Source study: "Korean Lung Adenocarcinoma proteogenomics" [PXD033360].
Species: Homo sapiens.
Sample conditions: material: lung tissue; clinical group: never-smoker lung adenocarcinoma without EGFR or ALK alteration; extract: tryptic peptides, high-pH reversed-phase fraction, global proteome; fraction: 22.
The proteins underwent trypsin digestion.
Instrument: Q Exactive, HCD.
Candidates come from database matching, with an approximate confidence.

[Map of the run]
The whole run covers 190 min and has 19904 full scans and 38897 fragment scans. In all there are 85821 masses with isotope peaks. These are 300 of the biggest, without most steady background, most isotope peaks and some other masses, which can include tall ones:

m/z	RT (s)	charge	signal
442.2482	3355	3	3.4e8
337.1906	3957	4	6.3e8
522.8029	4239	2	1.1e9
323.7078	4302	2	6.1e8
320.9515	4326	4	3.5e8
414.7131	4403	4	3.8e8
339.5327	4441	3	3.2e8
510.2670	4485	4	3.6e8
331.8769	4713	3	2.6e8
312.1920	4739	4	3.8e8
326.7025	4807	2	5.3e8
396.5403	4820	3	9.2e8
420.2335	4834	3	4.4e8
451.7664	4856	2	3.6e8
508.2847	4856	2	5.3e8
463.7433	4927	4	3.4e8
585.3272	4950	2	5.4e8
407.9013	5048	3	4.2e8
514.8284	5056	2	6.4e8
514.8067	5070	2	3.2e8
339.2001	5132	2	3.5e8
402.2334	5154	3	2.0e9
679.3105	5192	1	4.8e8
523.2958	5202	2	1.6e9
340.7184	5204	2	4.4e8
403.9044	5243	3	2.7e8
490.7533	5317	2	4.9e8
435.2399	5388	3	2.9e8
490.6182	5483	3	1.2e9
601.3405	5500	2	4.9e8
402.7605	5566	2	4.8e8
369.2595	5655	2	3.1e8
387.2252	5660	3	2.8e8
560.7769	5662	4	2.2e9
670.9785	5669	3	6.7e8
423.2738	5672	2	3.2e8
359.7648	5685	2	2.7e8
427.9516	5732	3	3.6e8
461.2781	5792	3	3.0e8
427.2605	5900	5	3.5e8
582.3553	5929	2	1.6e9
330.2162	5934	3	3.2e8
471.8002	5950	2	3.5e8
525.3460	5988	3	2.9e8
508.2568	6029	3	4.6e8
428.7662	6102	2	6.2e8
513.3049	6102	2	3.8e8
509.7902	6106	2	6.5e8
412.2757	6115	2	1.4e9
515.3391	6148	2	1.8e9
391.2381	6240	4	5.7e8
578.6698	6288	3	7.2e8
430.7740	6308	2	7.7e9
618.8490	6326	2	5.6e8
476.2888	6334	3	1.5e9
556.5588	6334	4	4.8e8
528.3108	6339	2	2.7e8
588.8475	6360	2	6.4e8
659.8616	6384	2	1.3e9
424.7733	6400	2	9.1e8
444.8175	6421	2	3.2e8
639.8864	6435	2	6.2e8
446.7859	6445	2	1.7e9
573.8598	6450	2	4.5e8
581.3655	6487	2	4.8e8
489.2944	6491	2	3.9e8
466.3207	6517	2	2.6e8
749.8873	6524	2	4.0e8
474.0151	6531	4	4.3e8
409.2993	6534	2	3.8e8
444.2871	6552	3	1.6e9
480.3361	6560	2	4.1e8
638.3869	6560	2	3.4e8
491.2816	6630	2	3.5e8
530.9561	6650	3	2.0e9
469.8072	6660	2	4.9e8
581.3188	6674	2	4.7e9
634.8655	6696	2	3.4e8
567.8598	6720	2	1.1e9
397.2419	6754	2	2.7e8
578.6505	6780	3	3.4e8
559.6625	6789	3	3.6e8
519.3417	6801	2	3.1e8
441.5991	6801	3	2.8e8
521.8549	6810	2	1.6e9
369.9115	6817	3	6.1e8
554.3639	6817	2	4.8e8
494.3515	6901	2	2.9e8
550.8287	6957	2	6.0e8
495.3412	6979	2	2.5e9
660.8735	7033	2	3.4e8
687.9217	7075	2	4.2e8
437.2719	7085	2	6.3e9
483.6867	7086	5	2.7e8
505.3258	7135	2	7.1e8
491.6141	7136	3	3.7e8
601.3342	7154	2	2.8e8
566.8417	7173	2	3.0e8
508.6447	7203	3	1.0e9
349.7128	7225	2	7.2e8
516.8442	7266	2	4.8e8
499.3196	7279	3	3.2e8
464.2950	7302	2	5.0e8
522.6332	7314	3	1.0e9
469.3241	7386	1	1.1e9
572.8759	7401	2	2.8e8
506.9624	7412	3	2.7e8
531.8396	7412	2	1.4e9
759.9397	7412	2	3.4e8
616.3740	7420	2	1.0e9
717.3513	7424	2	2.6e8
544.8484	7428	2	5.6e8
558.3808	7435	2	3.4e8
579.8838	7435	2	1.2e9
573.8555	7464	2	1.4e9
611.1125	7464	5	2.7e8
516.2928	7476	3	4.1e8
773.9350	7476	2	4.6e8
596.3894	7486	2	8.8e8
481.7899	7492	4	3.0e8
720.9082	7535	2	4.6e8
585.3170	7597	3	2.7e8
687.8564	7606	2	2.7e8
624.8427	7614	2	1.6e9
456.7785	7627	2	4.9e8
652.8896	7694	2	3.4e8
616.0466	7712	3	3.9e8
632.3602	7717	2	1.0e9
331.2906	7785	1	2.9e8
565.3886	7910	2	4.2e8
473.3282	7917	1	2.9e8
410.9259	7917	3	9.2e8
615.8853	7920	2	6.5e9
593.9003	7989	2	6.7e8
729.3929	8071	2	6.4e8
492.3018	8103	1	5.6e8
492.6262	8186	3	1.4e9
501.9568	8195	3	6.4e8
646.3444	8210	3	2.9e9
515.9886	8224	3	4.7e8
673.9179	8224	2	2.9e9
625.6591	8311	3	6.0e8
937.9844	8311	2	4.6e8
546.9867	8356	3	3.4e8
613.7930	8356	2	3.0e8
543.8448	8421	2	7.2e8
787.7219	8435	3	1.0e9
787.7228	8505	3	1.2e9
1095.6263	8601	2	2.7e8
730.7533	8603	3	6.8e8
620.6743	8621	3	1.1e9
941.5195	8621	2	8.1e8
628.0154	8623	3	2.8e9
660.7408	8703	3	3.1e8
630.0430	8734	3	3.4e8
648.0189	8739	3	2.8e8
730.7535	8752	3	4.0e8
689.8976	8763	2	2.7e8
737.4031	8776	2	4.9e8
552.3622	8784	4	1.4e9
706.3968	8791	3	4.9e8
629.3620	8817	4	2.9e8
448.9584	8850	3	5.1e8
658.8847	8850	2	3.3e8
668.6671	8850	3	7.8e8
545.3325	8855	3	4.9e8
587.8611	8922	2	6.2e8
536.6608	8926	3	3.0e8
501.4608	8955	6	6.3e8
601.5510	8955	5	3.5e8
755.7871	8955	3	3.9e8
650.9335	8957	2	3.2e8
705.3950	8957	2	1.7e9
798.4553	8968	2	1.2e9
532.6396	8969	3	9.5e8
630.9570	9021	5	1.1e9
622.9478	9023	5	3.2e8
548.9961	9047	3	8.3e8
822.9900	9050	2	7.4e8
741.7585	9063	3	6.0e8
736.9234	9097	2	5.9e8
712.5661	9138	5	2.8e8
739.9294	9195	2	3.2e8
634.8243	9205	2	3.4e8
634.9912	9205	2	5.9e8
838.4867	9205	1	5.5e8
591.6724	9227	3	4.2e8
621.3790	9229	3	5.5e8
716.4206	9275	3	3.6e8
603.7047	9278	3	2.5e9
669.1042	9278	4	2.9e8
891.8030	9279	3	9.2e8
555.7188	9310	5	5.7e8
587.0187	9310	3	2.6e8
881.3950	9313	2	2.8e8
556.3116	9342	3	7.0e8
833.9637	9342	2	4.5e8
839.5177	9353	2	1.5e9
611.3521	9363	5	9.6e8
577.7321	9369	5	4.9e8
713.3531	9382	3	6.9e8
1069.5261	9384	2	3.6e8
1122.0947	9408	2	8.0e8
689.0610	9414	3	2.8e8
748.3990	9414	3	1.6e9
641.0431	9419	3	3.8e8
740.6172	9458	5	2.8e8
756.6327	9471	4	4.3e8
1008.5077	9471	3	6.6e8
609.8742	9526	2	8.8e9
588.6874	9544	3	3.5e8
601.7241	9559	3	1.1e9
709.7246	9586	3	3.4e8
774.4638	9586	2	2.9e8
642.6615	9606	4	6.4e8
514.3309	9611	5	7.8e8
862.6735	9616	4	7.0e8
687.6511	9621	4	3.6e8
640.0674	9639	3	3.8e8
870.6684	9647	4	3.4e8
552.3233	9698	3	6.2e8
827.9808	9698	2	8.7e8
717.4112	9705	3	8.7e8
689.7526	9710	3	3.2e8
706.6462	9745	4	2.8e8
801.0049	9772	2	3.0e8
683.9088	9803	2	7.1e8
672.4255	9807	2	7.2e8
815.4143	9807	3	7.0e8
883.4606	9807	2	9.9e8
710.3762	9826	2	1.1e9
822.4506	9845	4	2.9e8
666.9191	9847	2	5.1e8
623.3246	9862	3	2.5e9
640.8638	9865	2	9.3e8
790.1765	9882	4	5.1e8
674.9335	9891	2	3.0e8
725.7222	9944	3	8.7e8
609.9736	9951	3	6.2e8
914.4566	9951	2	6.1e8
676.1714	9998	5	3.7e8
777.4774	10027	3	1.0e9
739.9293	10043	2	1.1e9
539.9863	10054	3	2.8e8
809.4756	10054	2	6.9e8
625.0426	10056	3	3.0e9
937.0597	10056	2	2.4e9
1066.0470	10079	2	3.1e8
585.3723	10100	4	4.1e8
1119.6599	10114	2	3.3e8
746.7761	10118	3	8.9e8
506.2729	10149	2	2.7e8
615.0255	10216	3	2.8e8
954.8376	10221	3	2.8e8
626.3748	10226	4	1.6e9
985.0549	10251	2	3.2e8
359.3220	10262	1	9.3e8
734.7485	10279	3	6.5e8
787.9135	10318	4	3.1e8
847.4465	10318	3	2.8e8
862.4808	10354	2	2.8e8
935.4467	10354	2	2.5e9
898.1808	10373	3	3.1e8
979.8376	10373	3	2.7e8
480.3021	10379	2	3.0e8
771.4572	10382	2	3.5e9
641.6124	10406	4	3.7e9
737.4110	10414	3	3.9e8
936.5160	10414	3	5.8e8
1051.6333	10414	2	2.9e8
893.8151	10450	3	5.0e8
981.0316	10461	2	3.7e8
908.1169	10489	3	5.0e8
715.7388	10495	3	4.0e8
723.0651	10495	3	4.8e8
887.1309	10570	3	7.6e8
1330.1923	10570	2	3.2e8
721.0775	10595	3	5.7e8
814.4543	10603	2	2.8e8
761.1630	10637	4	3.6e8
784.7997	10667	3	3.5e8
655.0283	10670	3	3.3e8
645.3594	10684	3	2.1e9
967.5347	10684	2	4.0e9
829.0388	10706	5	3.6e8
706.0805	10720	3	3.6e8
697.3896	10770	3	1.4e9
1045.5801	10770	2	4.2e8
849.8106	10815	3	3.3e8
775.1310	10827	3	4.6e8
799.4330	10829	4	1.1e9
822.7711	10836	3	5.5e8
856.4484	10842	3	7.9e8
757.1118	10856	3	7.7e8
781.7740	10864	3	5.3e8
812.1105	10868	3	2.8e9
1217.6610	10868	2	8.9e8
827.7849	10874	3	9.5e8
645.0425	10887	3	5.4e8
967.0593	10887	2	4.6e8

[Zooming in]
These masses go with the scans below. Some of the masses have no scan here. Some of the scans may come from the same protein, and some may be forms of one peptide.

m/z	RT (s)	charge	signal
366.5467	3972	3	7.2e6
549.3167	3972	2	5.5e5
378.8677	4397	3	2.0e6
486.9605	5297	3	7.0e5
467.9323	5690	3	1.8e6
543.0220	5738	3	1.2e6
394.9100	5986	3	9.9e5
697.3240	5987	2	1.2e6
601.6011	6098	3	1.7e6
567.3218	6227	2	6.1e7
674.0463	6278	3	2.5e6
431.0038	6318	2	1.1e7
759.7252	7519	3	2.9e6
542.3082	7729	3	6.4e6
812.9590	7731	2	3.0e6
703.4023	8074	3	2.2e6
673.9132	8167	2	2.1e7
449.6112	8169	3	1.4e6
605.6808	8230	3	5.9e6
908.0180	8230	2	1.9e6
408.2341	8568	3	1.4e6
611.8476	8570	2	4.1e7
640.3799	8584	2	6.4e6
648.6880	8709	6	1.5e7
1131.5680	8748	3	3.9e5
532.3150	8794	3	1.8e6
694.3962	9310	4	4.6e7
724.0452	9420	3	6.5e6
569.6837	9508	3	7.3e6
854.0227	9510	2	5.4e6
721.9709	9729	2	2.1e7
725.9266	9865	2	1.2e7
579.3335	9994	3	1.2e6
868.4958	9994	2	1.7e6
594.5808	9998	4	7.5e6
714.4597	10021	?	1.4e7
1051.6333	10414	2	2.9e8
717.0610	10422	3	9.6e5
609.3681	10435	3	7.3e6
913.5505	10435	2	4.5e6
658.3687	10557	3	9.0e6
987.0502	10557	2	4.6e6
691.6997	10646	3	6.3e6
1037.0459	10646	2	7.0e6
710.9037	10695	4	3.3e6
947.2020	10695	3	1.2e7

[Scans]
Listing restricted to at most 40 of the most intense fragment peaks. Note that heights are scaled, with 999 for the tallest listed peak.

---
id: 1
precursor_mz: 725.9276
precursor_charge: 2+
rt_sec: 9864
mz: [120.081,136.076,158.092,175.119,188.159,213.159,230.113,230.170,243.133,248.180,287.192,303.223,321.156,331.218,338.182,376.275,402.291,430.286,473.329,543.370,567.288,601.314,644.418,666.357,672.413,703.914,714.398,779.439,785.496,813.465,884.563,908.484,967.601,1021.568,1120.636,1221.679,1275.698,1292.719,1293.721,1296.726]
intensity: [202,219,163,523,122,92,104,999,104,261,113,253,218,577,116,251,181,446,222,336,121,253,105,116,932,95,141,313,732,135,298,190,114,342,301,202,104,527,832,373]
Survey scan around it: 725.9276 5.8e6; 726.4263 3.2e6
Explained peaks:
- 175.119: y1
- 338.182: y2
- 567.288: y4
- 666.357: y5
- 779.439: y6
- 908.484: y7
- 1021.568: y8
- 1120.636: y9
- 331.218: b1
- 430.286: b2
- 543.370: b3
- 672.413: b4
- 785.496: b5
- 884.563: b6
- 158.092: y1-NH3
- 321.156: y2-NH3
- 967.601: b7-H2O
- 303.223: a1
- 402.291: a2
- 644.418: a4
- 213.159: VL internal
- 230.113: TQ internal
- 243.133: LE internal
- 136.076: imm Y
- 230.170: tag ion
Rank 1: (+229.16)-TVLELVTQYR, confident, 99%
Protein: 2'-5'-oligoadenylate synthase 3 (OAS3, Q9Y6K5)

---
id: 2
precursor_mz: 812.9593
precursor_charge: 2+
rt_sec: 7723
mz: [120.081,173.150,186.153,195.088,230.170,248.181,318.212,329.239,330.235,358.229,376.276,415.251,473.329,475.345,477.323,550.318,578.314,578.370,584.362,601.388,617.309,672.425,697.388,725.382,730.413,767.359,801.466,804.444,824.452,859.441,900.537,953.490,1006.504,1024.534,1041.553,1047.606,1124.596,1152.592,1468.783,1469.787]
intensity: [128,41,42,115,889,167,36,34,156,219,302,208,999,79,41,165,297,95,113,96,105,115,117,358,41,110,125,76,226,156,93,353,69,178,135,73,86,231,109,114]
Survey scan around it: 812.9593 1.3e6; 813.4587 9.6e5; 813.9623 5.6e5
Explained peaks:
- 376.276: y1
- 473.329: y2
- 601.388: y3
- 672.425: y4
- 801.466: y5
- 900.537: y6
- 1047.606: y7
- 358.229: b1
- 415.251: b2
- 578.314: b3
- 725.382: b4
- 824.452: b5
- 953.490: b6
- 1024.534: b7
- 1152.592: b8
- 584.362: y3-NH3
- 330.235: a1
- 550.318: a3
- 697.388: a4
- 1124.596: a8
- 804.444: p-NH3++
- 120.081: imm F
- 230.170: tag ion
Rank 1: (+229.16)-QGYFVEAQPK(+229.16), confident, 99%
Protein: Serum amyloid P-component (APCS, P02743)

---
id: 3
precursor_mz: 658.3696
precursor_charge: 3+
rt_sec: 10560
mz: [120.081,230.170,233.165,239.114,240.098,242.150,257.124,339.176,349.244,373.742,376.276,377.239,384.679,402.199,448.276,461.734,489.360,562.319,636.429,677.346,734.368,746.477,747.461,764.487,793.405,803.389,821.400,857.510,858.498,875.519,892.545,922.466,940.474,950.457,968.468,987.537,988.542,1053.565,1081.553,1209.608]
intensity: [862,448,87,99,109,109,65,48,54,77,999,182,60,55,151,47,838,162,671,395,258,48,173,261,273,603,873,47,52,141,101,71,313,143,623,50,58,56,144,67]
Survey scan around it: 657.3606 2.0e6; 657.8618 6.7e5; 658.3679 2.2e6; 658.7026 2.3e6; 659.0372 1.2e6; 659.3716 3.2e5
Explained peaks:
- 376.276: y1
- 489.360: y2
- 636.429: y3
- 764.487: y4
- 892.545: y5
- 377.239: b1
- 448.276: b2
- 562.319: b3
- 677.346: b4
- 734.368: b5
- 821.400: b6
- 968.468: b7
- 1081.553: b8
- 1209.608: b9
- 746.477: y4-H2O
- 747.461: y4-NH3
- 875.519: y5-NH3
- 803.389: b6-H2O
- 950.457: b7-H2O
- 349.244: a1
- 793.405: a6
- 940.474: a7
- 1053.565: a8
- 242.150: LQ internal
- 257.124: QQ internal
- 120.081: imm F
- 230.170: tag ion
Rank 1: (+229.16)-FANDGSFLQQFLK(+229.16), confident, 99%
Protein: SURP and G-patch domain-containing protein 1 (SUGP1, Q8IWZ8)

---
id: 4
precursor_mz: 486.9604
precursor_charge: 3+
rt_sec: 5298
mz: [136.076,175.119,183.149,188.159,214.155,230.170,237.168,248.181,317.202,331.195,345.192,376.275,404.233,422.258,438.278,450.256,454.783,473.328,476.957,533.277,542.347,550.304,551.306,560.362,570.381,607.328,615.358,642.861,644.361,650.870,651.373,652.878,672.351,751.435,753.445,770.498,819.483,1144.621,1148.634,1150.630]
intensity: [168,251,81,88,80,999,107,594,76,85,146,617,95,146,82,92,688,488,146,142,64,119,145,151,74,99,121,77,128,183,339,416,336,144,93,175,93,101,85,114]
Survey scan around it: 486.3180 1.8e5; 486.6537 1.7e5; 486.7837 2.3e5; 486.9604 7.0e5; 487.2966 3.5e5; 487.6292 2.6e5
Explained peaks:
- 376.275: y1
- 473.328: y2
- 237.168: y2++
- 560.362: y3
- 770.498: y5
- 317.202: b1
- 404.233: b2
- 533.277: b3
- 345.192: b4++
- 450.256: b6++
- 542.347: y3-H2O
- 672.351: b4-NH3
- 230.170: tag ion
Rank 1: (+229.16)-SSERPLSPK(+229.16), confident, 99%
Protein: Rho guanine nucleotide exchange factor 6 (ARHGEF6, Q15052)

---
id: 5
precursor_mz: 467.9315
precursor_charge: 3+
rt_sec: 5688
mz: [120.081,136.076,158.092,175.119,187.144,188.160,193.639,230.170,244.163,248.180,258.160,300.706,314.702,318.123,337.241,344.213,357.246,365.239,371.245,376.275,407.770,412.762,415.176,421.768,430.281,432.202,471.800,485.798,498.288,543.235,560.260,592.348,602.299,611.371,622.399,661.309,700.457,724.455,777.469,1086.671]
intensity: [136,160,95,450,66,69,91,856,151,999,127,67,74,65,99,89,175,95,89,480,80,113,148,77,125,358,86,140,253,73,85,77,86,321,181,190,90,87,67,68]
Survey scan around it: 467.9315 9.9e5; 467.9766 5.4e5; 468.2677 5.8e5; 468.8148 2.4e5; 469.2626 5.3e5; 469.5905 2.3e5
Explained peaks:
- 175.119: y1
- 432.202: y3
- 560.260: y4
- 661.309: y5
- 193.639: b1++
- 258.160: b2++
- 314.702: b3++
- 371.245: b4++
- 421.768: b5++
- 485.798: b6++
- 158.092: y1-NH3
- 318.123: y2-NH3
- 415.176: y3-NH3
- 543.235: y4-NH3
- 498.288: b2-NH3
- 611.371: b3-NH3
- 724.455: b4-NH3
- 412.762: b5-H2O++
- 230.170: tag ion
Rank 1: (+229.16)-RELLTQPC(+57.02)R, confident, 99%
Protein: Hematopoietic SH2 domain-containing protein (HSH2D, Q96JZ2)

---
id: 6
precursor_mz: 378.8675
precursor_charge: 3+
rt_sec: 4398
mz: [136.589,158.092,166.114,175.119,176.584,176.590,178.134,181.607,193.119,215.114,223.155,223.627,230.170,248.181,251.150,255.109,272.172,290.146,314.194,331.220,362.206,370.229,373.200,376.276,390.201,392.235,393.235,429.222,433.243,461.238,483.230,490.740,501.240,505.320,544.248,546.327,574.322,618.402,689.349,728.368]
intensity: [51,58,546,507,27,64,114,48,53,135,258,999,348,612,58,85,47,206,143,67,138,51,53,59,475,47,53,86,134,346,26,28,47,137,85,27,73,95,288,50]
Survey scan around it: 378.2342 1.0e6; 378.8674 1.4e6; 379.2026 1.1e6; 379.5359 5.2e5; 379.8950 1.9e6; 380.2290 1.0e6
Explained peaks:
- 175.119: y1
- 331.220: y2
- 166.114: y2++
- 223.627: y3++
- 373.200: y6++
- 390.201: b1
- 461.238: b2
- 574.322: b3
- 689.349: b4
- 158.092: y1-NH3
- 314.194: y2-NH3
- 429.222: y3-NH3
- 215.114: y3-NH3++
- 544.248: y4-NH3
- 728.368: y6-NH3
- 362.206: a1
- 433.243: a2
- 546.327: a3
- 230.170: tag ion
Rank 1: (+229.16)-C(+57.02)ALDDRR, confident, 99%
Protein: Nucleoporin NUP188 (NUP188, Q5SRE5)

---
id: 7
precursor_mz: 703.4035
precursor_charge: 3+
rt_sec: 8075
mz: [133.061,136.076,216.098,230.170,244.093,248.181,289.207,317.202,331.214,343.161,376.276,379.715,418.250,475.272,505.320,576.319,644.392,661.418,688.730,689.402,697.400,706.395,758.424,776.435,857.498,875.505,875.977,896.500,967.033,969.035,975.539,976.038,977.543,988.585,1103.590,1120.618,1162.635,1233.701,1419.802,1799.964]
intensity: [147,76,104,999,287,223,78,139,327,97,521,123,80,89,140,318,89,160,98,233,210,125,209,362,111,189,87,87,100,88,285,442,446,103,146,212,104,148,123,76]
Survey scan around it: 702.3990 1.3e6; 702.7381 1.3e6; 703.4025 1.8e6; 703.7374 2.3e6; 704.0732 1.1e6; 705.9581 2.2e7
Explained peaks:
- 376.276: y1
- 505.320: y2
- 661.418: y3
- 331.214: y3++
- 1120.618: y8
- 1233.701: y9
- 1419.802: y11
- 896.500: y15++
- 317.202: b1
- 418.250: b2
- 475.272: b3
- 576.319: b4
- 689.402: b5
- 776.435: b6
- 875.505: b7
- 988.585: b8
- 644.392: y3-NH3
- 1103.590: y8-NH3
- 758.424: b6-H2O
- 857.498: b7-H2O
- 289.207: a1
- 697.400: p-H2O+++
- 230.170: tag ion
Rank 1: (+229.16)-STGTISVISSGLDREK(+229.16), confident, 99%
Protein: Cadherin-3 (CDH3, P22223)

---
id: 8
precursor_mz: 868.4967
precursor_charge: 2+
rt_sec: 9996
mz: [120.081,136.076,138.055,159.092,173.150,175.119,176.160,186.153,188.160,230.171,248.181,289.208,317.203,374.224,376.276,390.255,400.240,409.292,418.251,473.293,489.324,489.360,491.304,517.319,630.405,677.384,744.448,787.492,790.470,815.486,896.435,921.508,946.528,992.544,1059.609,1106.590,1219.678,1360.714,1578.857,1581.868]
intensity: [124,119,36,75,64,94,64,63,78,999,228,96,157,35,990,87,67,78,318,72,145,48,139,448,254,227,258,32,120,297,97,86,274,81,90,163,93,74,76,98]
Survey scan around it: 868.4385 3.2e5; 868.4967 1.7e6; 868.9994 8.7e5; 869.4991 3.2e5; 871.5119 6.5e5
Explained peaks:
- 376.276: y1
- 491.304: y2
- 677.384: y3
- 790.470: y4
- 921.508: y5
- 992.544: y6
- 1106.590: y7
- 1219.678: y8
- 317.203: b1
- 418.251: b2
- 517.319: b3
- 630.405: b4
- 744.448: b5
- 815.486: b6
- 946.528: b7
- 1059.609: b8
- 1360.714: b10
- 473.293: y2-H2O
- 400.240: b2-H2O
- 289.208: a1
- 390.255: a2
- 489.324: a3
- 787.492: a6
- 159.092: imm W
- 230.171: tag ion
Rank 1: (+229.16)-STVINAMLWDK(+229.16), confident, 99%
Protein: Mitofusin-2 (MFN2, O95140)

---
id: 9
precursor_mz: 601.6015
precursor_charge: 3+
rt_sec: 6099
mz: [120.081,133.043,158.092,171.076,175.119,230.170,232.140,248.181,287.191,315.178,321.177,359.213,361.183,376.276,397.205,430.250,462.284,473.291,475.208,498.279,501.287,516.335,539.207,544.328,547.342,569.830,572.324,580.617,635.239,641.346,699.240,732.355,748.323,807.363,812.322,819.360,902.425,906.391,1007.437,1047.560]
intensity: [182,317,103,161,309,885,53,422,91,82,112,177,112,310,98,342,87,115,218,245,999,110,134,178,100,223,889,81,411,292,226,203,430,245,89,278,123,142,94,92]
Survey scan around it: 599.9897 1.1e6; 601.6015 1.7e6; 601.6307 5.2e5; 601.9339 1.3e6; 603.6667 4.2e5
Explained peaks:
- 175.119: y1
- 232.140: y2
- 539.207: y4
- 699.240: y5
- 812.322: y6
- 359.213: b1
- 430.250: b2
- 501.287: b3
- 572.324: b4
- 732.355: b5
- 158.092: y1-NH3
- 315.178: y3-CH4SO
- 475.208: y4-CH4SO
- 635.239: y5-CH4SO
- 748.323: y6-CH4SO
- 819.360: y7-CH4SO
- 906.391: y8-CH4SO
- 1007.437: y9-CH4SO
- 902.425: b7-H2O
- 473.291: a3
- 544.328: a4
- 133.043: imm C(cam)
- 230.170: tag ion
Rank 1: (+229.16)-EAAAC(+57.02)TSALC(+57.02)C(+57.02)M(+15.99)GR, confident, 99%
Protein: 2'-5'-oligoadenylate synthase 3 (OAS3, Q9Y6K5)

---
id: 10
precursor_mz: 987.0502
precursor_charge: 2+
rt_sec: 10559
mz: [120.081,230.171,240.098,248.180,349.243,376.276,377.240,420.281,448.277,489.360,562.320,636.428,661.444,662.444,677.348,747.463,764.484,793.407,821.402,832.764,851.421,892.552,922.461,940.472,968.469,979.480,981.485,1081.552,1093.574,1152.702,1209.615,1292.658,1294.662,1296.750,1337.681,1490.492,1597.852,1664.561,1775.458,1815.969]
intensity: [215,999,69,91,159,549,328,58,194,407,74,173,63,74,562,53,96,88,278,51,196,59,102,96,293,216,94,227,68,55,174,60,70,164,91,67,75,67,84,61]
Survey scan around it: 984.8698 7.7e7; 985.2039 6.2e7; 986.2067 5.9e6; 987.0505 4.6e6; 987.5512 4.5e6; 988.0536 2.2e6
The same neutral mass as scan 3, in a different charge state and at about the same time. Shared peaks include scan 3's b7, b8, b9, y1, y2, y3, y4 and y5.
Explained peaks:
- 376.276: y1
- 489.360: y2
- 636.428: y3
- 764.484: y4
- 892.552: y5
- 1152.702: y7
- 1296.750: y9
- 377.240: b1
- 448.277: b2
- 562.320: b3
- 677.348: b4
- 821.402: b6
- 968.469: b7
- 1081.552: b8
- 1209.615: b9
- 1337.681: b10
- 747.463: y4-NH3
- 349.243: a1
- 420.281: a2
- 793.407: a6
- 940.472: a7
- 120.081: imm F
- 230.171: tag ion
Rank 1: (+229.16)-FANDGSFLQQFLK(+229.16), confident, 99%
Protein: SURP and G-patch domain-containing protein 1 (SUGP1, Q8IWZ8)

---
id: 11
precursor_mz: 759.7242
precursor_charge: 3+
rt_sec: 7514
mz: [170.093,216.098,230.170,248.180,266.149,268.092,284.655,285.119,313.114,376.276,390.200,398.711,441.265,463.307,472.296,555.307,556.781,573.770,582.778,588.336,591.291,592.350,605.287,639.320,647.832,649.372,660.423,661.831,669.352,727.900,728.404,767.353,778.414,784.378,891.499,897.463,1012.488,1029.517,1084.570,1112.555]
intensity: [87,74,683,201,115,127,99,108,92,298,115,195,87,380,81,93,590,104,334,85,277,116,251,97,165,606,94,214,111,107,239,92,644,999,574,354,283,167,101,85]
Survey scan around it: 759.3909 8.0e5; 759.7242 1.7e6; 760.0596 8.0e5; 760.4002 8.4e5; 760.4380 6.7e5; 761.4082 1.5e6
Explained peaks:
- 376.276: y1
- 463.307: y2
- 592.350: y3
- 649.372: y4
- 778.414: y5
- 891.499: y6
- 441.265: b2
- 555.307: b3
- 669.352: b4
- 784.378: b5
- 897.463: b6
- 1012.488: b7
- 767.353: b5-NH3
- 230.170: tag ion
Rank 1: (+229.16)-PNNNDIDM(+15.99)NLLEGESK(+229.16), fairly confident, 90%
Protein: Plastin-1 (PLS1, Q14651)

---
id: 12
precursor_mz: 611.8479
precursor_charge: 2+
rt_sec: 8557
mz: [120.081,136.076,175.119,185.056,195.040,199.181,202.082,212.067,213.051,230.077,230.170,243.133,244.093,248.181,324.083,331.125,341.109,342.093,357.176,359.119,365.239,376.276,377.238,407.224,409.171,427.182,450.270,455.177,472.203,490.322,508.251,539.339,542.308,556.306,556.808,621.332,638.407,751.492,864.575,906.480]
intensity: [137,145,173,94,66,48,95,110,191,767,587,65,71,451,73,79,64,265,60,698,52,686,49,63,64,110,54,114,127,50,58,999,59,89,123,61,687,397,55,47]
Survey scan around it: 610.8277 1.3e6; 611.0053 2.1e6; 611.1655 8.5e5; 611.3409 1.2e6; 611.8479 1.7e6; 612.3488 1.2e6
Explained peaks:
- 376.276: y1
- 539.339: y2
- 638.407: y3
- 751.492: y4
- 864.575: y5
- 230.077: b2
- 359.119: b3
- 472.203: b4
- 212.067: b2-H2O
- 213.051: b2-NH3
- 341.109: b3-H2O
- 342.093: b3-NH3
- 455.177: b4-NH3
- 202.082: a2
- 331.125: a3
- 243.133: EL internal
- 244.093: NE internal
- 357.176: NEL internal
- 136.076: imm Y
- 230.170: tag ion
Rank 1: DNELLVYK(+229.16), confident, 99%
Protein: Serum amyloid P-component (APCS, P02743)

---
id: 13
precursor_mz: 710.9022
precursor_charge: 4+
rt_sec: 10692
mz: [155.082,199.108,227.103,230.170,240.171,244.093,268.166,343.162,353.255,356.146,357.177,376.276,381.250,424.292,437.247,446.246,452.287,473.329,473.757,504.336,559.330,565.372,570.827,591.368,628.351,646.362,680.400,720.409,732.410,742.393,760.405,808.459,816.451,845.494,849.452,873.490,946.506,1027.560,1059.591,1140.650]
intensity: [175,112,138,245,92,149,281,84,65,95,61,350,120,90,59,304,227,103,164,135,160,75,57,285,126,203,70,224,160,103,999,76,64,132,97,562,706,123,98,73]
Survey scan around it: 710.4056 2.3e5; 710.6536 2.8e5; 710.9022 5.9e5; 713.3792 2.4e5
Explained peaks:
- 376.276: y1
- 504.336: y2
- 591.368: y3
- 720.409: y4
- 849.452: y5
- 946.506: y6
- 473.757: y6++
- 1059.591: y7
- 446.246: b2
- 559.330: b3
- 646.362: b4
- 760.405: b5
- 873.490: b6
- 1027.560: b8
- 1140.650: b9
- 570.827: y8-H2O++
- 628.351: b4-H2O
- 742.393: b5-H2O
- 732.410: a5
- 845.494: a6
- 155.082: PG internal
- 199.108: PE-CO internal
- 227.103: PE internal
- 244.093: DQ internal
- 268.166: IPG internal
- 343.162: DQV internal
- 356.146: PEE internal
- 357.177: IDQ internal
- 381.250: IPGL internal
- 452.287: PGLLA internal
- 565.372: PGLLAI internal
- 230.170: tag ion
Rank 1: (+229.16)-TDLSNIPGLLAIDQVLPEESQK(+229.16) selected as M+2, confident, 98%
Protein: WD repeat-containing protein 44 (WDR44, Q5JSH3)

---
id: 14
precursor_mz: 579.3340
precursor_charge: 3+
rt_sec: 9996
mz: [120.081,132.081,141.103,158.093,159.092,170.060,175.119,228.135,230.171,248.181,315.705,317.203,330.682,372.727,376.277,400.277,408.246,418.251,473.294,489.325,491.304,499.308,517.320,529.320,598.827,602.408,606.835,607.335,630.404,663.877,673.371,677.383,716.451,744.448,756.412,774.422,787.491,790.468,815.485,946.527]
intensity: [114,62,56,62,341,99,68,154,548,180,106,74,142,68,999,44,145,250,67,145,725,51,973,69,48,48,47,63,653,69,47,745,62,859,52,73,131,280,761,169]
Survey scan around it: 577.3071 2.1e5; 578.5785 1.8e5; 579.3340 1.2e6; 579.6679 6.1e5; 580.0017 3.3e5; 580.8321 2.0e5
The same neutral mass as scan 8, at another charge and at about the same time. Recurring here: scan 8's b4, b5, b6, b7, y1, y2, y3 and y4.
Explained peaks:
- 376.277: y1
- 491.304: y2
- 677.383: y3
- 790.468: y4
- 317.203: b1
- 418.251: b2
- 517.320: b3
- 630.404: b4
- 744.448: b5
- 815.485: b6
- 946.527: b7
- 473.294: y2-H2O
- 330.682: y3-NH3++
- 499.308: b3-H2O
- 489.325: a3
- 602.408: a4
- 716.451: a5
- 787.491: a6
- 228.135: IN internal
- 159.092: imm W
- 230.171: tag ion
Rank 1: (+229.16)-STVINAMLWDK(+229.16), confident, 99%
Protein: Mitofusin-2 (MFN2, O95140)

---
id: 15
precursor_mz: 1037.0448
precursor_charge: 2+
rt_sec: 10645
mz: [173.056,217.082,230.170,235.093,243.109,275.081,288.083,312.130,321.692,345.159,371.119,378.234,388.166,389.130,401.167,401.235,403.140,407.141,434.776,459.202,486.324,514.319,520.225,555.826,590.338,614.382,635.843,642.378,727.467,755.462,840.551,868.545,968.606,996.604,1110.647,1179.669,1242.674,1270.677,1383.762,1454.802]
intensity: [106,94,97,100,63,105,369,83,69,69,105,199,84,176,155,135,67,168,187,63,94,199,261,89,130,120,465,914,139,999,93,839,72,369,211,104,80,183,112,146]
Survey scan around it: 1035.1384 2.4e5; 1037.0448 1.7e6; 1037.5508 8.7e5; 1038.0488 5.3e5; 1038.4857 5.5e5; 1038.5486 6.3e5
Explained peaks:
- 235.093: y2
- 407.141: y4
- 520.225: y5
- 401.235: b2
- 514.319: b3
- 642.378: b4
- 755.462: b5
- 868.545: b6
- 996.604: b7
- 1110.647: b8
- 1270.677: b9
- 1383.762: b10
- 1454.802: b11
- 217.082: y2-H2O
- 389.130: y4-H2O
- 486.324: a3
- 614.382: a4
- 727.467: a5
- 840.551: a6
- 968.606: a7
- 173.056: N(+0.98)G internal
- 243.109: QN internal
- 275.081: NC(+57.02) internal
- 288.083: N(+0.98)GD internal
- 345.159: C(+57.02)LA internal
- 388.166: NC(+57.02)L internal
- 401.167: LN(+0.98)GD internal
- 403.140: QNC(+57.02) internal
- 459.202: NC(+57.02)LA internal
- 230.170: tag ion
Rank 1: (+229.16)-GNLQLLQNC(+57.02)LAVLN(+0.98)GDT, fairly confident, 95%
Protein: Sorting nexin-6 (SNX6, Q9UNH7)

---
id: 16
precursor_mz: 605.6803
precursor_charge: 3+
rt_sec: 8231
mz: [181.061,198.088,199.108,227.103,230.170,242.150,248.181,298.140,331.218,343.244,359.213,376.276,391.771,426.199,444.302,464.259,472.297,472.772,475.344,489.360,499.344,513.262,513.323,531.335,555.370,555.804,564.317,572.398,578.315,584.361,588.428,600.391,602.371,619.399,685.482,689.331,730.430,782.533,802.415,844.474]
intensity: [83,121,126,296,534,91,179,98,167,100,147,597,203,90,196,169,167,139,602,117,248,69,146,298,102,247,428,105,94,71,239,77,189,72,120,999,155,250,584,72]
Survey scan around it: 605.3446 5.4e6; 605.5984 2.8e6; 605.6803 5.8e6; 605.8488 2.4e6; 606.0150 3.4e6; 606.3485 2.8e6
Explained peaks:
- 376.276: y1
- 475.344: y2
- 588.428: y3
- 359.213: b1
- 689.331: b5
- 802.415: b6
- 331.218: a1
- 298.140: PEA internal
- 426.199: PEAQ internal
- 230.170: tag ion
Rank 1: (+229.16)-EASGDLPEAQIVK(+229.16), confident, 99%
Protein: Nuclear pore complex protein Nup98-Nup96 (NUP98, P52948)

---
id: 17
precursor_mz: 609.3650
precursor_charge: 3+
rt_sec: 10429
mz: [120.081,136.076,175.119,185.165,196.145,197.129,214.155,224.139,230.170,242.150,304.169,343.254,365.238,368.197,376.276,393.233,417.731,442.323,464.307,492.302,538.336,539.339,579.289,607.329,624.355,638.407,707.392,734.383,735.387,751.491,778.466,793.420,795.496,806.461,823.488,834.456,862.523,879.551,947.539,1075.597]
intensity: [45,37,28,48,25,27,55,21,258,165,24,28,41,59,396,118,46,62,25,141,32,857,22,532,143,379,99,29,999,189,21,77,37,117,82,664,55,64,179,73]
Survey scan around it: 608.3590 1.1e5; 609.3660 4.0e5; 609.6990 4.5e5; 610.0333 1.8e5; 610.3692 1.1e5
Explained peaks:
- 376.276: y1
- 539.339: y2
- 638.407: y3
- 751.491: y4
- 879.551: y5
- 393.233: b1
- 492.302: b2
- 607.329: b3
- 735.387: b4
- 834.456: b5
- 947.539: b6
- 1075.597: b7
- 862.523: y5-NH3
- 365.238: a1
- 464.307: a2
- 707.392: a4
- 806.461: a5
- 214.155: LQ-CO internal
- 242.150: LQ internal
- 136.076: imm Y
- 230.170: tag ion
Rank 1: (+229.16)-YVDQVLQLVYK(+229.16), confident, 99%
Protein: Cation-independent mannose-6-phosphate receptor (IGF2R, P11717)

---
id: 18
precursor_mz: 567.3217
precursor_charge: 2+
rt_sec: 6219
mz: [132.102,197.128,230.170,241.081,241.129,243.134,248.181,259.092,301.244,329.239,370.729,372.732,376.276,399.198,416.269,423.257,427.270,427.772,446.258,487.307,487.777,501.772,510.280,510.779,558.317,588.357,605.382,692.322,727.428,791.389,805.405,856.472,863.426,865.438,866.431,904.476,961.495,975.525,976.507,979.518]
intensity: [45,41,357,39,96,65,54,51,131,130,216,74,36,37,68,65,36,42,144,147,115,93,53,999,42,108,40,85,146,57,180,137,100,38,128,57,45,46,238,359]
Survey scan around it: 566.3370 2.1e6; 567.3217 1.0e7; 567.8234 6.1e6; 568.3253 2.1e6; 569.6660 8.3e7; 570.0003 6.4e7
Explained peaks:
- 132.102: y1
- 805.405: y7
- 329.239: b1
- 416.269: b2
- 487.307: b3
- 588.357: b4
- 372.732: b5++
- 501.772: b7++
- 243.134: y2-H2O
- 727.428: b5-NH3
- 856.472: b6-NH3
- 301.244: a1
- 558.317: p-H2O++
- 230.170: tag ion
Rank 1: (+229.16)-VSATREEL, confident, 98%
Protein: Marginal zone B- and B1-cell-specific protein (MZB1, Q8WU39)

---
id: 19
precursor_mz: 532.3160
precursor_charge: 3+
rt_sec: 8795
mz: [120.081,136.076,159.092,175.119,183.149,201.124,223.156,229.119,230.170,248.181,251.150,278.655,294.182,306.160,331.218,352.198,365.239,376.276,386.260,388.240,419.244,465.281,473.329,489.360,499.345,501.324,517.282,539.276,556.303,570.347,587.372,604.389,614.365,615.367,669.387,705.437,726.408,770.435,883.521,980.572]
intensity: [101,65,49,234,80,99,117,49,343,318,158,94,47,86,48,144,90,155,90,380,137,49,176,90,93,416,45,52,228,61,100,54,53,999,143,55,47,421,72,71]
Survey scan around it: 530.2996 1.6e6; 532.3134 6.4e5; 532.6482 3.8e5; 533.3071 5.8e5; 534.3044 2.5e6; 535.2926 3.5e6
Explained peaks:
- 175.119: y1
- 306.160: y2
- 419.244: y3
- 556.303: y4
- 278.655: y4++
- 669.387: y5
- 770.435: y6
- 883.521: y7
- 980.572: y8
- 331.218: b1
- 388.240: b2
- 501.324: b3
- 615.367: b4
- 539.276: y4-NH3
- 473.329: a3
- 587.372: a4
- 223.156: LH-CO internal
- 251.150: LH internal
- 352.198: TLH internal
- 465.281: LTLH internal
- 230.170: tag ion
Rank 1: (+229.16)-TGINPLTLHIMR, confident, 99%
Protein: WD repeat-containing protein 44 (WDR44, Q5JSH3)

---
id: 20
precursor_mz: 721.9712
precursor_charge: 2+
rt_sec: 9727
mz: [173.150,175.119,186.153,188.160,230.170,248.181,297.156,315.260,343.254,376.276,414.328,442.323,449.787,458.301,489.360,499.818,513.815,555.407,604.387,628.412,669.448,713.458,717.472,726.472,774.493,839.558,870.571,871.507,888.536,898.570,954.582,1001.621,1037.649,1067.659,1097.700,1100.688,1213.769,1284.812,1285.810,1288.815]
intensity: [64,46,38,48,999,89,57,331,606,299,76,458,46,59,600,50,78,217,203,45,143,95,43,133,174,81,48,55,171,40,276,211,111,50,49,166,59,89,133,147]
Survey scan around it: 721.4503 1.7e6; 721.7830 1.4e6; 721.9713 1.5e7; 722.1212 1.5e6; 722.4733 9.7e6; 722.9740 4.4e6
Explained peaks:
- 376.276: y1
- 489.360: y2
- 604.387: y3
- 717.472: y4
- 774.493: y5
- 888.536: y6
- 1001.621: y7
- 1100.688: y8
- 343.254: b1
- 442.323: b2
- 555.407: b3
- 669.448: b4
- 726.472: b5
- 839.558: b6
- 954.582: b7
- 1067.659: b8
- 871.507: y6-NH3
- 315.260: a1
- 414.328: a2
- 713.458: p-NH3++
- 230.170: tag ion
Rank 1: (+229.16)-IVLNGIDLK(+229.16), confident, 99%
Protein: UDP-N-acetylglucosamine--peptide N-acetylglucosaminyltransferase 110 kDa subunit (OGT, O15294)

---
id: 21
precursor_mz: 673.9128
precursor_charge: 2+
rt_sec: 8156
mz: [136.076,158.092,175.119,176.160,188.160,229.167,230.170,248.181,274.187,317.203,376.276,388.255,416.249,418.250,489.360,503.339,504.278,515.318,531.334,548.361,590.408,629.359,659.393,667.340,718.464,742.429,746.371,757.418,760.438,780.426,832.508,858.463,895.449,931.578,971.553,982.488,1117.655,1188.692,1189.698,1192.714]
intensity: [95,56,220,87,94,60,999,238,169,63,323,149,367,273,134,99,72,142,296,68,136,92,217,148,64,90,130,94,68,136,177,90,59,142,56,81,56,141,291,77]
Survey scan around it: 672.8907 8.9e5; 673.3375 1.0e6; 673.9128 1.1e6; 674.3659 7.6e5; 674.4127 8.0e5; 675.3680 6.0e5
Explained peaks:
- 376.276: y1
- 489.360: y2
- 590.408: y3
- 718.464: y4
- 832.508: y5
- 931.578: y6
- 416.249: b1
- 515.318: b2
- 629.359: b3
- 757.418: b4
- 858.463: b5
- 971.553: b6
- 388.255: a1
- 230.170: tag ion
Rank 1: (+229.16)-WVNQTLK(+229.16), confident, 99%
Protein: Plastin-1 (PLS1, Q14651)

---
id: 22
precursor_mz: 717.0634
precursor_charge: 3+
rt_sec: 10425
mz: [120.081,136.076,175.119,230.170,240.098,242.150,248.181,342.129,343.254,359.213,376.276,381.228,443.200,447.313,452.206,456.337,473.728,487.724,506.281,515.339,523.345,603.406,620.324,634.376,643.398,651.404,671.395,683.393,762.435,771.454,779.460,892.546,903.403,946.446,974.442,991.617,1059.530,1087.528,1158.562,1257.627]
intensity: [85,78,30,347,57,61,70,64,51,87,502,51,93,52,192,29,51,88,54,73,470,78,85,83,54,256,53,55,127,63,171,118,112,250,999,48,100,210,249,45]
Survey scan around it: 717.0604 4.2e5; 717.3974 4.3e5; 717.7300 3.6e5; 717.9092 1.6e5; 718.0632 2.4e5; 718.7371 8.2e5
Explained peaks:
- 376.276: y1
- 523.345: y2
- 651.404: y3
- 779.460: y4
- 892.546: y5
- 991.617: y6
- 359.213: b1
- 506.281: b2
- 620.324: b3
- 903.403: b6
- 974.442: b7
- 1087.528: b8
- 1158.562: b9
- 1257.627: b10
- 634.376: y3-NH3
- 762.435: y4-NH3
- 946.446: a7
- 1059.530: a8
- 242.150: LQ internal
- 120.081: imm F
- 230.170: tag ion
Rank 1: (+229.16)-EFNED(-18.01)GALAVLQQFK(+229.16), tentative, 60% or (+229.16)-EFNE(-18.01)DGALAVLQQFK(+229.16), doubtful, 25%
Localization is not certain.
Protein: Heterogeneous nuclear ribonucleoprotein Q (SYNCRIP, O60506)

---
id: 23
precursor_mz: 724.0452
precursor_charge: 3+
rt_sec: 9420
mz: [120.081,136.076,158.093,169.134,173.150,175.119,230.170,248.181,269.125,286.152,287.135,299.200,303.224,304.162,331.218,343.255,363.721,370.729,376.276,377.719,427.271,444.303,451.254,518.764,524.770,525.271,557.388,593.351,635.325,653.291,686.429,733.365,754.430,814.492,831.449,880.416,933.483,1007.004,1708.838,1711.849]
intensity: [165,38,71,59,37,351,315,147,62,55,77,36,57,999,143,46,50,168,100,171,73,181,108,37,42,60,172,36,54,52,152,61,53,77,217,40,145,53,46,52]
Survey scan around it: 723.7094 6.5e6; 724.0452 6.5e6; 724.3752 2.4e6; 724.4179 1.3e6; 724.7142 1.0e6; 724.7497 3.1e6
Explained peaks:
- 175.119: y1
- 304.162: y2
- 653.291: y5
- 880.416: y7
- 518.764: y8++
- 331.218: b1
- 444.303: b2
- 557.388: b3
- 686.429: b4
- 814.492: b5
- 933.483: b14++
- 158.093: y1-NH3
- 286.152: y2-H2O
- 287.135: y2-NH3
- 303.224: a1
- 120.081: imm F
- 230.170: tag ion
Rank 1: (+229.16)-TLLEQFGDRNLSFDER selected as M+1, confident, 99%
Protein: Ubiquitin carboxyl-terminal hydrolase 25 (USP25, Q9UHP3)

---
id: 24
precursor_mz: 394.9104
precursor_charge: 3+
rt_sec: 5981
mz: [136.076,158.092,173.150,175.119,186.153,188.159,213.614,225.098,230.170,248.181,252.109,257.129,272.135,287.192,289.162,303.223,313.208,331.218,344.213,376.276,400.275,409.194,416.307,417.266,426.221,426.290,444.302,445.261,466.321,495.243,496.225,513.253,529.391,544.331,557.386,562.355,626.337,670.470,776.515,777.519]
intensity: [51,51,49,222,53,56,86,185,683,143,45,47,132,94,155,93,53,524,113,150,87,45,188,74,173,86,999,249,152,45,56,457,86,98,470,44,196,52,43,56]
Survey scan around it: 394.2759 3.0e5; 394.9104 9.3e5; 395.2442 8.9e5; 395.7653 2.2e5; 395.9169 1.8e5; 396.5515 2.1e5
Explained peaks:
- 175.119: y1
- 289.162: y2
- 426.221: y3
- 213.614: y3++
- 513.253: y4
- 257.129: y4++
- 626.337: y5
- 331.218: b1
- 444.302: b2
- 557.386: b3
- 670.470: b4
- 158.092: y1-NH3
- 272.135: y2-NH3
- 409.194: y3-NH3
- 495.243: y4-H2O
- 496.225: y4-NH3
- 426.290: b2-H2O
- 303.223: a1
- 416.307: a2
- 529.391: a3
- 225.098: SH internal
- 252.109: HN internal
- 230.170: tag ion
Rank 1: (+229.16)-TLLLSHNR, confident, 99%
Protein: Toll-like receptor 8 (TLR8, Q9NR97)

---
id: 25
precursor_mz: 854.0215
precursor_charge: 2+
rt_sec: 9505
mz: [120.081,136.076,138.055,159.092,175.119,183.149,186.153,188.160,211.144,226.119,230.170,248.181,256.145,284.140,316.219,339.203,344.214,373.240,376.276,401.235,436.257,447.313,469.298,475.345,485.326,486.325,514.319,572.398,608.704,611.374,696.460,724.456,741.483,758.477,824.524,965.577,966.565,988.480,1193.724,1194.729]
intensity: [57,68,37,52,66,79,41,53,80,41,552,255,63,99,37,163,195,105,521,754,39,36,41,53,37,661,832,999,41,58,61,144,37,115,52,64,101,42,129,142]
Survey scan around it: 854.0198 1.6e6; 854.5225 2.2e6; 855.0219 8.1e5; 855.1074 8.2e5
Explained peaks:
- 376.276: y1
- 475.345: y2
- 572.398: y3
- 758.477: y4
- 1193.724: y8
- 344.214: b1
- 401.235: b2
- 514.319: b3
- 611.374: b4
- 724.456: b5
- 966.565: y6-NH3
- 316.219: a1
- 373.240: a2
- 486.325: a3
- 696.460: a5
- 183.149: IP-CO internal
- 211.144: IP internal
- 226.119: QP internal
- 256.145: PW-CO internal
- 284.140: PW internal
- 339.203: PIQ internal
- 436.257: PIQP internal
- 159.092: imm W
- 230.170: tag ion
- 1194.729: y8 iso1
Rank 1: (+229.16)-NGIPIQPWPVK(+229.16), confident, 99%
Protein: 2'-5'-oligoadenylate synthase 3 (OAS3, Q9Y6K5)

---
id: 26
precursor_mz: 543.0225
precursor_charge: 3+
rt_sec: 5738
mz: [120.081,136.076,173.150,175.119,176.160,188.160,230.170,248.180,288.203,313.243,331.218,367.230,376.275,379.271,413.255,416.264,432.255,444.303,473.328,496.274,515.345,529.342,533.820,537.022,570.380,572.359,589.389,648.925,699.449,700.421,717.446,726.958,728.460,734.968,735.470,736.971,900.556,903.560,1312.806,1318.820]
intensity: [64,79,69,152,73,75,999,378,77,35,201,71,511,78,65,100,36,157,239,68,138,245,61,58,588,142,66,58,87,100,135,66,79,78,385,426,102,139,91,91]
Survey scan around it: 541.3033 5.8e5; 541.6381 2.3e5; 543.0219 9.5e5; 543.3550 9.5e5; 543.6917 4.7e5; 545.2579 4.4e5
Explained peaks:
- 376.275: y1
- 473.328: y2
- 570.380: y3
- 648.925: y7++
- 331.218: b1
- 444.303: b2
- 572.359: b3
- 700.421: b4
- 529.342: b5++
- 537.022: p-H2O+++
- 230.170: tag ion
Rank 1: (+229.16)-TLQQK(+229.16)PPK(+229.16), confident, 99%
Protein: RasGAP-activating-like protein 1 (RASAL1, O95294)

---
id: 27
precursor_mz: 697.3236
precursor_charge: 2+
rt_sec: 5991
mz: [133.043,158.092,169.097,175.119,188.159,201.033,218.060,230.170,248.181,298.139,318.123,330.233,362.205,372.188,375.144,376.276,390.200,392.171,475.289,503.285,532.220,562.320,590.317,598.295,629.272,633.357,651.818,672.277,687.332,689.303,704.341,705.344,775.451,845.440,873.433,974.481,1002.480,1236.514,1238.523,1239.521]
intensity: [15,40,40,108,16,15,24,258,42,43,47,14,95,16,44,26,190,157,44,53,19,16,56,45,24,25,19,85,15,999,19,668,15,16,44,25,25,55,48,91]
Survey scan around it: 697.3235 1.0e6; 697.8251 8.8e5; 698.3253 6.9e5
Explained peaks:
- 175.119: y1
- 392.171: y3
- 689.303: y6
- 390.200: b1
- 503.285: b2
- 590.317: b3
- 705.344: b4
- 873.433: b6
- 1002.480: b7
- 158.092: y1-NH3
- 318.123: y2-NH3
- 375.144: y3-NH3
- 672.277: y6-NH3
- 687.332: b4-H2O
- 362.205: a1
- 475.289: a2
- 562.320: a3
- 845.440: a6
- 974.481: a7
- 169.097: PA internal
- 218.060: GC(+57.02) internal
- 298.139: PAE internal
- 133.043: imm C(cam)
- 230.170: tag ion
Rank 1: (+229.16)-C(+57.02)LSDPAEGC(+57.02)R, confident, 99%
Protein: Dynein axonemal assembly factor 5 (DNAAF5, Q86Y56)

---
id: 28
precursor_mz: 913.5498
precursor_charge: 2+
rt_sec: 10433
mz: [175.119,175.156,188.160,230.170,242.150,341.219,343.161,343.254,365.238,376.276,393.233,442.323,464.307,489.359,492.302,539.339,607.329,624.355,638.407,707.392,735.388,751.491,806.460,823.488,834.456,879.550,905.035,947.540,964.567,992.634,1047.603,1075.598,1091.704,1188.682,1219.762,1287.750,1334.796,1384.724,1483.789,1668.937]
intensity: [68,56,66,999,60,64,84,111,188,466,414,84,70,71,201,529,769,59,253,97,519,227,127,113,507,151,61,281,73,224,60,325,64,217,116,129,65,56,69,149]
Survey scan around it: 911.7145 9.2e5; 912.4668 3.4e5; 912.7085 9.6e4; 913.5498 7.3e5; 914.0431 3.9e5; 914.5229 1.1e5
Same neutral mass as scan 17, at another charge and at about the same time. The peaks in common include that scan's b5, b6, b7, y1, y2, y3, y4 and y5.
Explained peaks:
- 376.276: y1
- 539.339: y2
- 638.407: y3
- 751.491: y4
- 879.550: y5
- 992.634: y6
- 1091.704: y7
- 1219.762: y8
- 1334.796: y9
- 393.233: b1
- 492.302: b2
- 607.329: b3
- 735.388: b4
- 834.456: b5
- 947.540: b6
- 1075.598: b7
- 1188.682: b8
- 1287.750: b9
- 365.238: a1
- 464.307: a2
- 707.392: a4
- 806.460: a5
- 1047.603: a7
- 905.035: p-NH3++
- 242.150: LQ internal
- 341.219: QVL internal
- 343.161: VDQ internal
- 230.170: tag ion
Rank 1: (+229.16)-YVDQVLQLVYK(+229.16), fairly confident, 90%
Protein: Cation-independent mannose-6-phosphate receptor (IGF2R, P11717)

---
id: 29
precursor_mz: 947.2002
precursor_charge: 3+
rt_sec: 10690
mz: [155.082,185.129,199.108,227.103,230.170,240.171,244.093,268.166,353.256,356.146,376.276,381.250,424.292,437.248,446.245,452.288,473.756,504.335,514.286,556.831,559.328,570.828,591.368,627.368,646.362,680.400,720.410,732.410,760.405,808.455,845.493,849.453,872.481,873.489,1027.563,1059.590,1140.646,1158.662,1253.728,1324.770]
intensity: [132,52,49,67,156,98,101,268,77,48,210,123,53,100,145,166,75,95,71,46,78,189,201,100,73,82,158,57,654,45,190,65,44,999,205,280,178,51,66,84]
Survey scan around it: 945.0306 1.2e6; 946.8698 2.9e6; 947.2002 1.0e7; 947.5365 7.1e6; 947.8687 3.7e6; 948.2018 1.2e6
Explained peaks:
- 376.276: y1
- 504.335: y2
- 591.368: y3
- 720.410: y4
- 849.453: y5
- 473.756: y6++
- 1059.590: y7
- 1158.662: y8
- 446.245: b2
- 559.328: b3
- 646.362: b4
- 760.405: b5
- 873.489: b6
- 1027.563: b8
- 1140.646: b9
- 1253.728: b10
- 1324.770: b11
- 570.828: y8-H2O++
- 732.410: a5
- 845.493: a6
- 155.082: PG internal
- 185.129: LA internal
- 199.108: PE-CO internal
- 227.103: PE internal
- 244.093: DQ internal
- 268.166: IPG internal
- 356.146: PEE internal
- 381.250: IPGL internal
- 452.288: PGLLA internal
- 230.170: tag ion
Rank 1: (+229.16)-TDLSNIPGLLAIDQVLPEESQK(+229.16) selected as M+1, confident, 99%
Protein: WD repeat-containing protein 44 (WDR44, Q5JSH3)

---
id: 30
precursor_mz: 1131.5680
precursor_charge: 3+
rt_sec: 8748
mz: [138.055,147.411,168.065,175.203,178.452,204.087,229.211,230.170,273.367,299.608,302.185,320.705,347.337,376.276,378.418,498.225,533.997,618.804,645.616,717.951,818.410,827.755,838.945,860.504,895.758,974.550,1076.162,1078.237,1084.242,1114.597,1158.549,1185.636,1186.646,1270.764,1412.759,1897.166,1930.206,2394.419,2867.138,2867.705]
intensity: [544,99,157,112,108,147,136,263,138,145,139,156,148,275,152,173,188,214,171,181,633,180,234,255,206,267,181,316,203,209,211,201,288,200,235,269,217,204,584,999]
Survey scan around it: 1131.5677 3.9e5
Explained peaks: no assignments
Rank 1: unidentified

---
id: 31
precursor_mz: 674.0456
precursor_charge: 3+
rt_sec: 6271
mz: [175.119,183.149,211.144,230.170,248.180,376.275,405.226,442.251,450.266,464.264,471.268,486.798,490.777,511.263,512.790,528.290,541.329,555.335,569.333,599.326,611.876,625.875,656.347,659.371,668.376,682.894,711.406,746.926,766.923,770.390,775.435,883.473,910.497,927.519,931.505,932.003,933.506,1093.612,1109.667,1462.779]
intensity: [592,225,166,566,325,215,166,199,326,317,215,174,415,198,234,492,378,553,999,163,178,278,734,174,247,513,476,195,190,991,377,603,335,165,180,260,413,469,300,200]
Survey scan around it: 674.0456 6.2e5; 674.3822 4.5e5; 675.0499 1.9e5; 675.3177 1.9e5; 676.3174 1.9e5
Explained peaks:
- 175.119: y1
- 471.268: y5
- 528.290: y6
- 599.326: y7
- 656.347: y8
- 770.390: y9
- 883.473: y10
- 1093.612: y12
- 1462.779: y17
- 927.519: b8
- 464.264: b8++
- 512.790: b9++
- 569.333: b10++
- 625.875: b11++
- 682.894: b12++
- 711.406: b13++
- 746.926: b14++
- 775.435: b15++
- 511.263: y6-NH3
- 541.329: b3-NH3
- 405.226: b7-NH3++
- 910.497: b8-NH3
- 766.923: b15-NH3++
- 668.376: p-NH3+++
- 183.149: PL-CO internal
- 211.144: PL internal
- 230.170: tag ion
Rank 1: (+229.16)-TARPGGGTPLLNGAGPGAAR, confident, 99%
Protein: H(+)/Cl(-) exchange transporter 7 (CLCN7, P51798)

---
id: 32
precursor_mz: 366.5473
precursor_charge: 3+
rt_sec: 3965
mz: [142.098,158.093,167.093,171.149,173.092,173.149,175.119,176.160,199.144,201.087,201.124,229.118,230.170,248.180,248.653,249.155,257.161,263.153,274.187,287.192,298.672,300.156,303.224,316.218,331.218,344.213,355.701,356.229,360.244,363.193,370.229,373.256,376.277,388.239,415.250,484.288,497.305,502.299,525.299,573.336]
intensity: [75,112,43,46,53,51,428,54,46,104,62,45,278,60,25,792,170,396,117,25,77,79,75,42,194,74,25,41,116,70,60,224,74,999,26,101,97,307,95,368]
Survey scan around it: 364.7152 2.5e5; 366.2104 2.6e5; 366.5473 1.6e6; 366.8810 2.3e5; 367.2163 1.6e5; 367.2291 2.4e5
Explained peaks:
- 175.119: y1
- 274.187: y2
- 373.256: y3
- 502.299: y4
- 573.336: y5
- 355.701: y6++
- 331.218: b1
- 388.239: b2
- 525.299: b3
- 263.153: b3++
- 298.672: b4++
- 363.193: b5++
- 158.093: y1-NH3
- 257.161: y2-NH3
- 356.229: y3-NH3
- 484.288: y4-H2O
- 370.229: b2-H2O
- 303.224: a1
- 360.244: a2
- 497.305: a3
- 171.149: VV-CO internal
- 173.092: AE-CO internal
- 199.144: VV internal
- 201.087: AE internal
- 201.124: EV-CO internal
- 229.118: EV internal
- 300.156: AEV internal
- 230.170: tag ion
Rank 1: (+229.16)-TGHAEVVR, confident, 99%
Protein: Mitochondrial peptide methionine sulfoxide reductase (MSRA, Q9UJ68)

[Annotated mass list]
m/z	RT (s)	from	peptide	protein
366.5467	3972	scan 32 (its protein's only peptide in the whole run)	(+229.16)-TGHAEVVR	MSRA (rests on one peptide)
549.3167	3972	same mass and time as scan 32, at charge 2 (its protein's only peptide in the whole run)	(+229.16)-TGHAEVVR	MSRA (rests on one peptide)
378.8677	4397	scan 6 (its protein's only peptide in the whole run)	(+229.16)-C(+57.02)ALDDRR	NUP188 (rests on one peptide)
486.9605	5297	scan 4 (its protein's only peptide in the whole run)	(+229.16)-SSERPLSPK(+229.16)	ARHGEF6 (rests on one peptide)
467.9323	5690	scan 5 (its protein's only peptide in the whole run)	(+229.16)-RELLTQPC(+57.02)R	HSH2D (rests on one peptide)
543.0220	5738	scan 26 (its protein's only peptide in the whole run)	(+229.16)-TLQQK(+229.16)PPK(+229.16)	RASAL1 (rests on one peptide)
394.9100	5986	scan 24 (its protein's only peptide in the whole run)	(+229.16)-TLLLSHNR	TLR8 (rests on one peptide)
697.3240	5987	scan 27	(+229.16)-C(+57.02)LSDPAEGC(+57.02)R	DNAAF5
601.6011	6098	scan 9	(+229.16)-EAAAC(+57.02)TSALC(+57.02)C(+57.02)M(+15.99)GR	OAS3
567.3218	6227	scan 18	(+229.16)-VSATREEL	MZB1
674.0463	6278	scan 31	(+229.16)-TARPGGGTPLLNGAGPGAAR	CLCN7
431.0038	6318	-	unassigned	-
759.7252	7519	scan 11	(+229.16)-PNNNDIDM(+15.99)NLLEGESK(+229.16)	PLS1
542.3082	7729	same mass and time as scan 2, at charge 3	(+229.16)-QGYFVEAQPK(+229.16)	APCS
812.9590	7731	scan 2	(+229.16)-QGYFVEAQPK(+229.16)	APCS
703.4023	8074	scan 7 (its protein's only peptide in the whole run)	(+229.16)-STGTISVISSGLDREK(+229.16)	CDH3 (rests on one peptide)
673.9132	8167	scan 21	(+229.16)-WVNQTLK(+229.16)	PLS1
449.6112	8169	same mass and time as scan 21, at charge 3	(+229.16)-WVNQTLK(+229.16)	PLS1
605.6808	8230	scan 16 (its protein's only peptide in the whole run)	(+229.16)-EASGDLPEAQIVK(+229.16)	NUP98 (rests on one peptide)
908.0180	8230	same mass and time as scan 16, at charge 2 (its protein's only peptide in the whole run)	(+229.16)-EASGDLPEAQIVK(+229.16)	NUP98 (rests on one peptide)
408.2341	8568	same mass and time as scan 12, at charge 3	DNELLVYK(+229.16)	APCS
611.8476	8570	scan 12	DNELLVYK(+229.16)	APCS
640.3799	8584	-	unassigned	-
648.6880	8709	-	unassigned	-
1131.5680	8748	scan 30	unassigned	-
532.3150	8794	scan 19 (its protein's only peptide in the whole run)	(+229.16)-TGINPLTLHIMR	WDR44 (rests on one peptide)
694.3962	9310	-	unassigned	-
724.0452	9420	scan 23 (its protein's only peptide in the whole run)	(+229.16)-TLLEQFGDRNLSFDER selected as M+1	USP25 (rests on one peptide)
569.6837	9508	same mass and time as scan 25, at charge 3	(+229.16)-NGIPIQPWPVK(+229.16)	OAS3
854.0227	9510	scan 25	(+229.16)-NGIPIQPWPVK(+229.16)	OAS3
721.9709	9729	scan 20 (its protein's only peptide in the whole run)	(+229.16)-IVLNGIDLK(+229.16)	OGT (rests on one peptide)
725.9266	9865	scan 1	(+229.16)-TVLELVTQYR	OAS3
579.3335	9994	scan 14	(+229.16)-STVINAMLWDK(+229.16)	MFN2
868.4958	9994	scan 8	(+229.16)-STVINAMLWDK(+229.16)	MFN2
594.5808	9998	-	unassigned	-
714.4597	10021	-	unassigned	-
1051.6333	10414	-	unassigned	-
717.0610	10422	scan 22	(+229.16)-EFNED(-18.01)GALAVLQQFK(+229.16) (site uncertain)	SYNCRIP
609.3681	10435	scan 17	(+229.16)-YVDQVLQLVYK(+229.16)	IGF2R
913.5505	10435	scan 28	(+229.16)-YVDQVLQLVYK(+229.16)	IGF2R
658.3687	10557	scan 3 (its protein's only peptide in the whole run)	(+229.16)-FANDGSFLQQFLK(+229.16)	SUGP1 (rests on one peptide)
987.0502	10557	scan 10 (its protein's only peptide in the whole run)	(+229.16)-FANDGSFLQQFLK(+229.16)	SUGP1 (rests on one peptide)
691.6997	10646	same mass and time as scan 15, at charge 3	(+229.16)-GNLQLLQNC(+57.02)LAVLN(+0.98)GDT	SNX6
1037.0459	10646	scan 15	(+229.16)-GNLQLLQNC(+57.02)LAVLN(+0.98)GDT	SNX6
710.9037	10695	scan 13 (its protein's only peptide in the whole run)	(+229.16)-TDLSNIPGLLAIDQVLPEESQK(+229.16) selected as M+2	WDR44 (rests on one peptide)
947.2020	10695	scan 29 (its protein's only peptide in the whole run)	(+229.16)-TDLSNIPGLLAIDQVLPEESQK(+229.16) selected as M+1	WDR44 (rests on one peptide)

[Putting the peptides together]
- Scans 1, 9 and 25: 3 peptides of 2'-5'-oligoadenylate synthase 3 (OAS3, Q9Y6K5). These scans cover residues 997-1006 and 1060-1084 of its 1087 residues.
- Scans 2 and 12: 2 peptides of Serum amyloid P-component (APCS, P02743). These scans cover residues 77-84 and 140-149 of its 223 residues.
- Scans 11 and 21: 2 peptides of Plastin-1 (PLS1, Q14651). These scans cover residues 381-396 and 525-531 of its 629 residues.
- Scans 13, 19 and 29: 2 peptides of WD repeat-containing protein 44 (WDR44, Q5JSH3). These scans cover residues 102-123 and 379-390 of its 913 residues.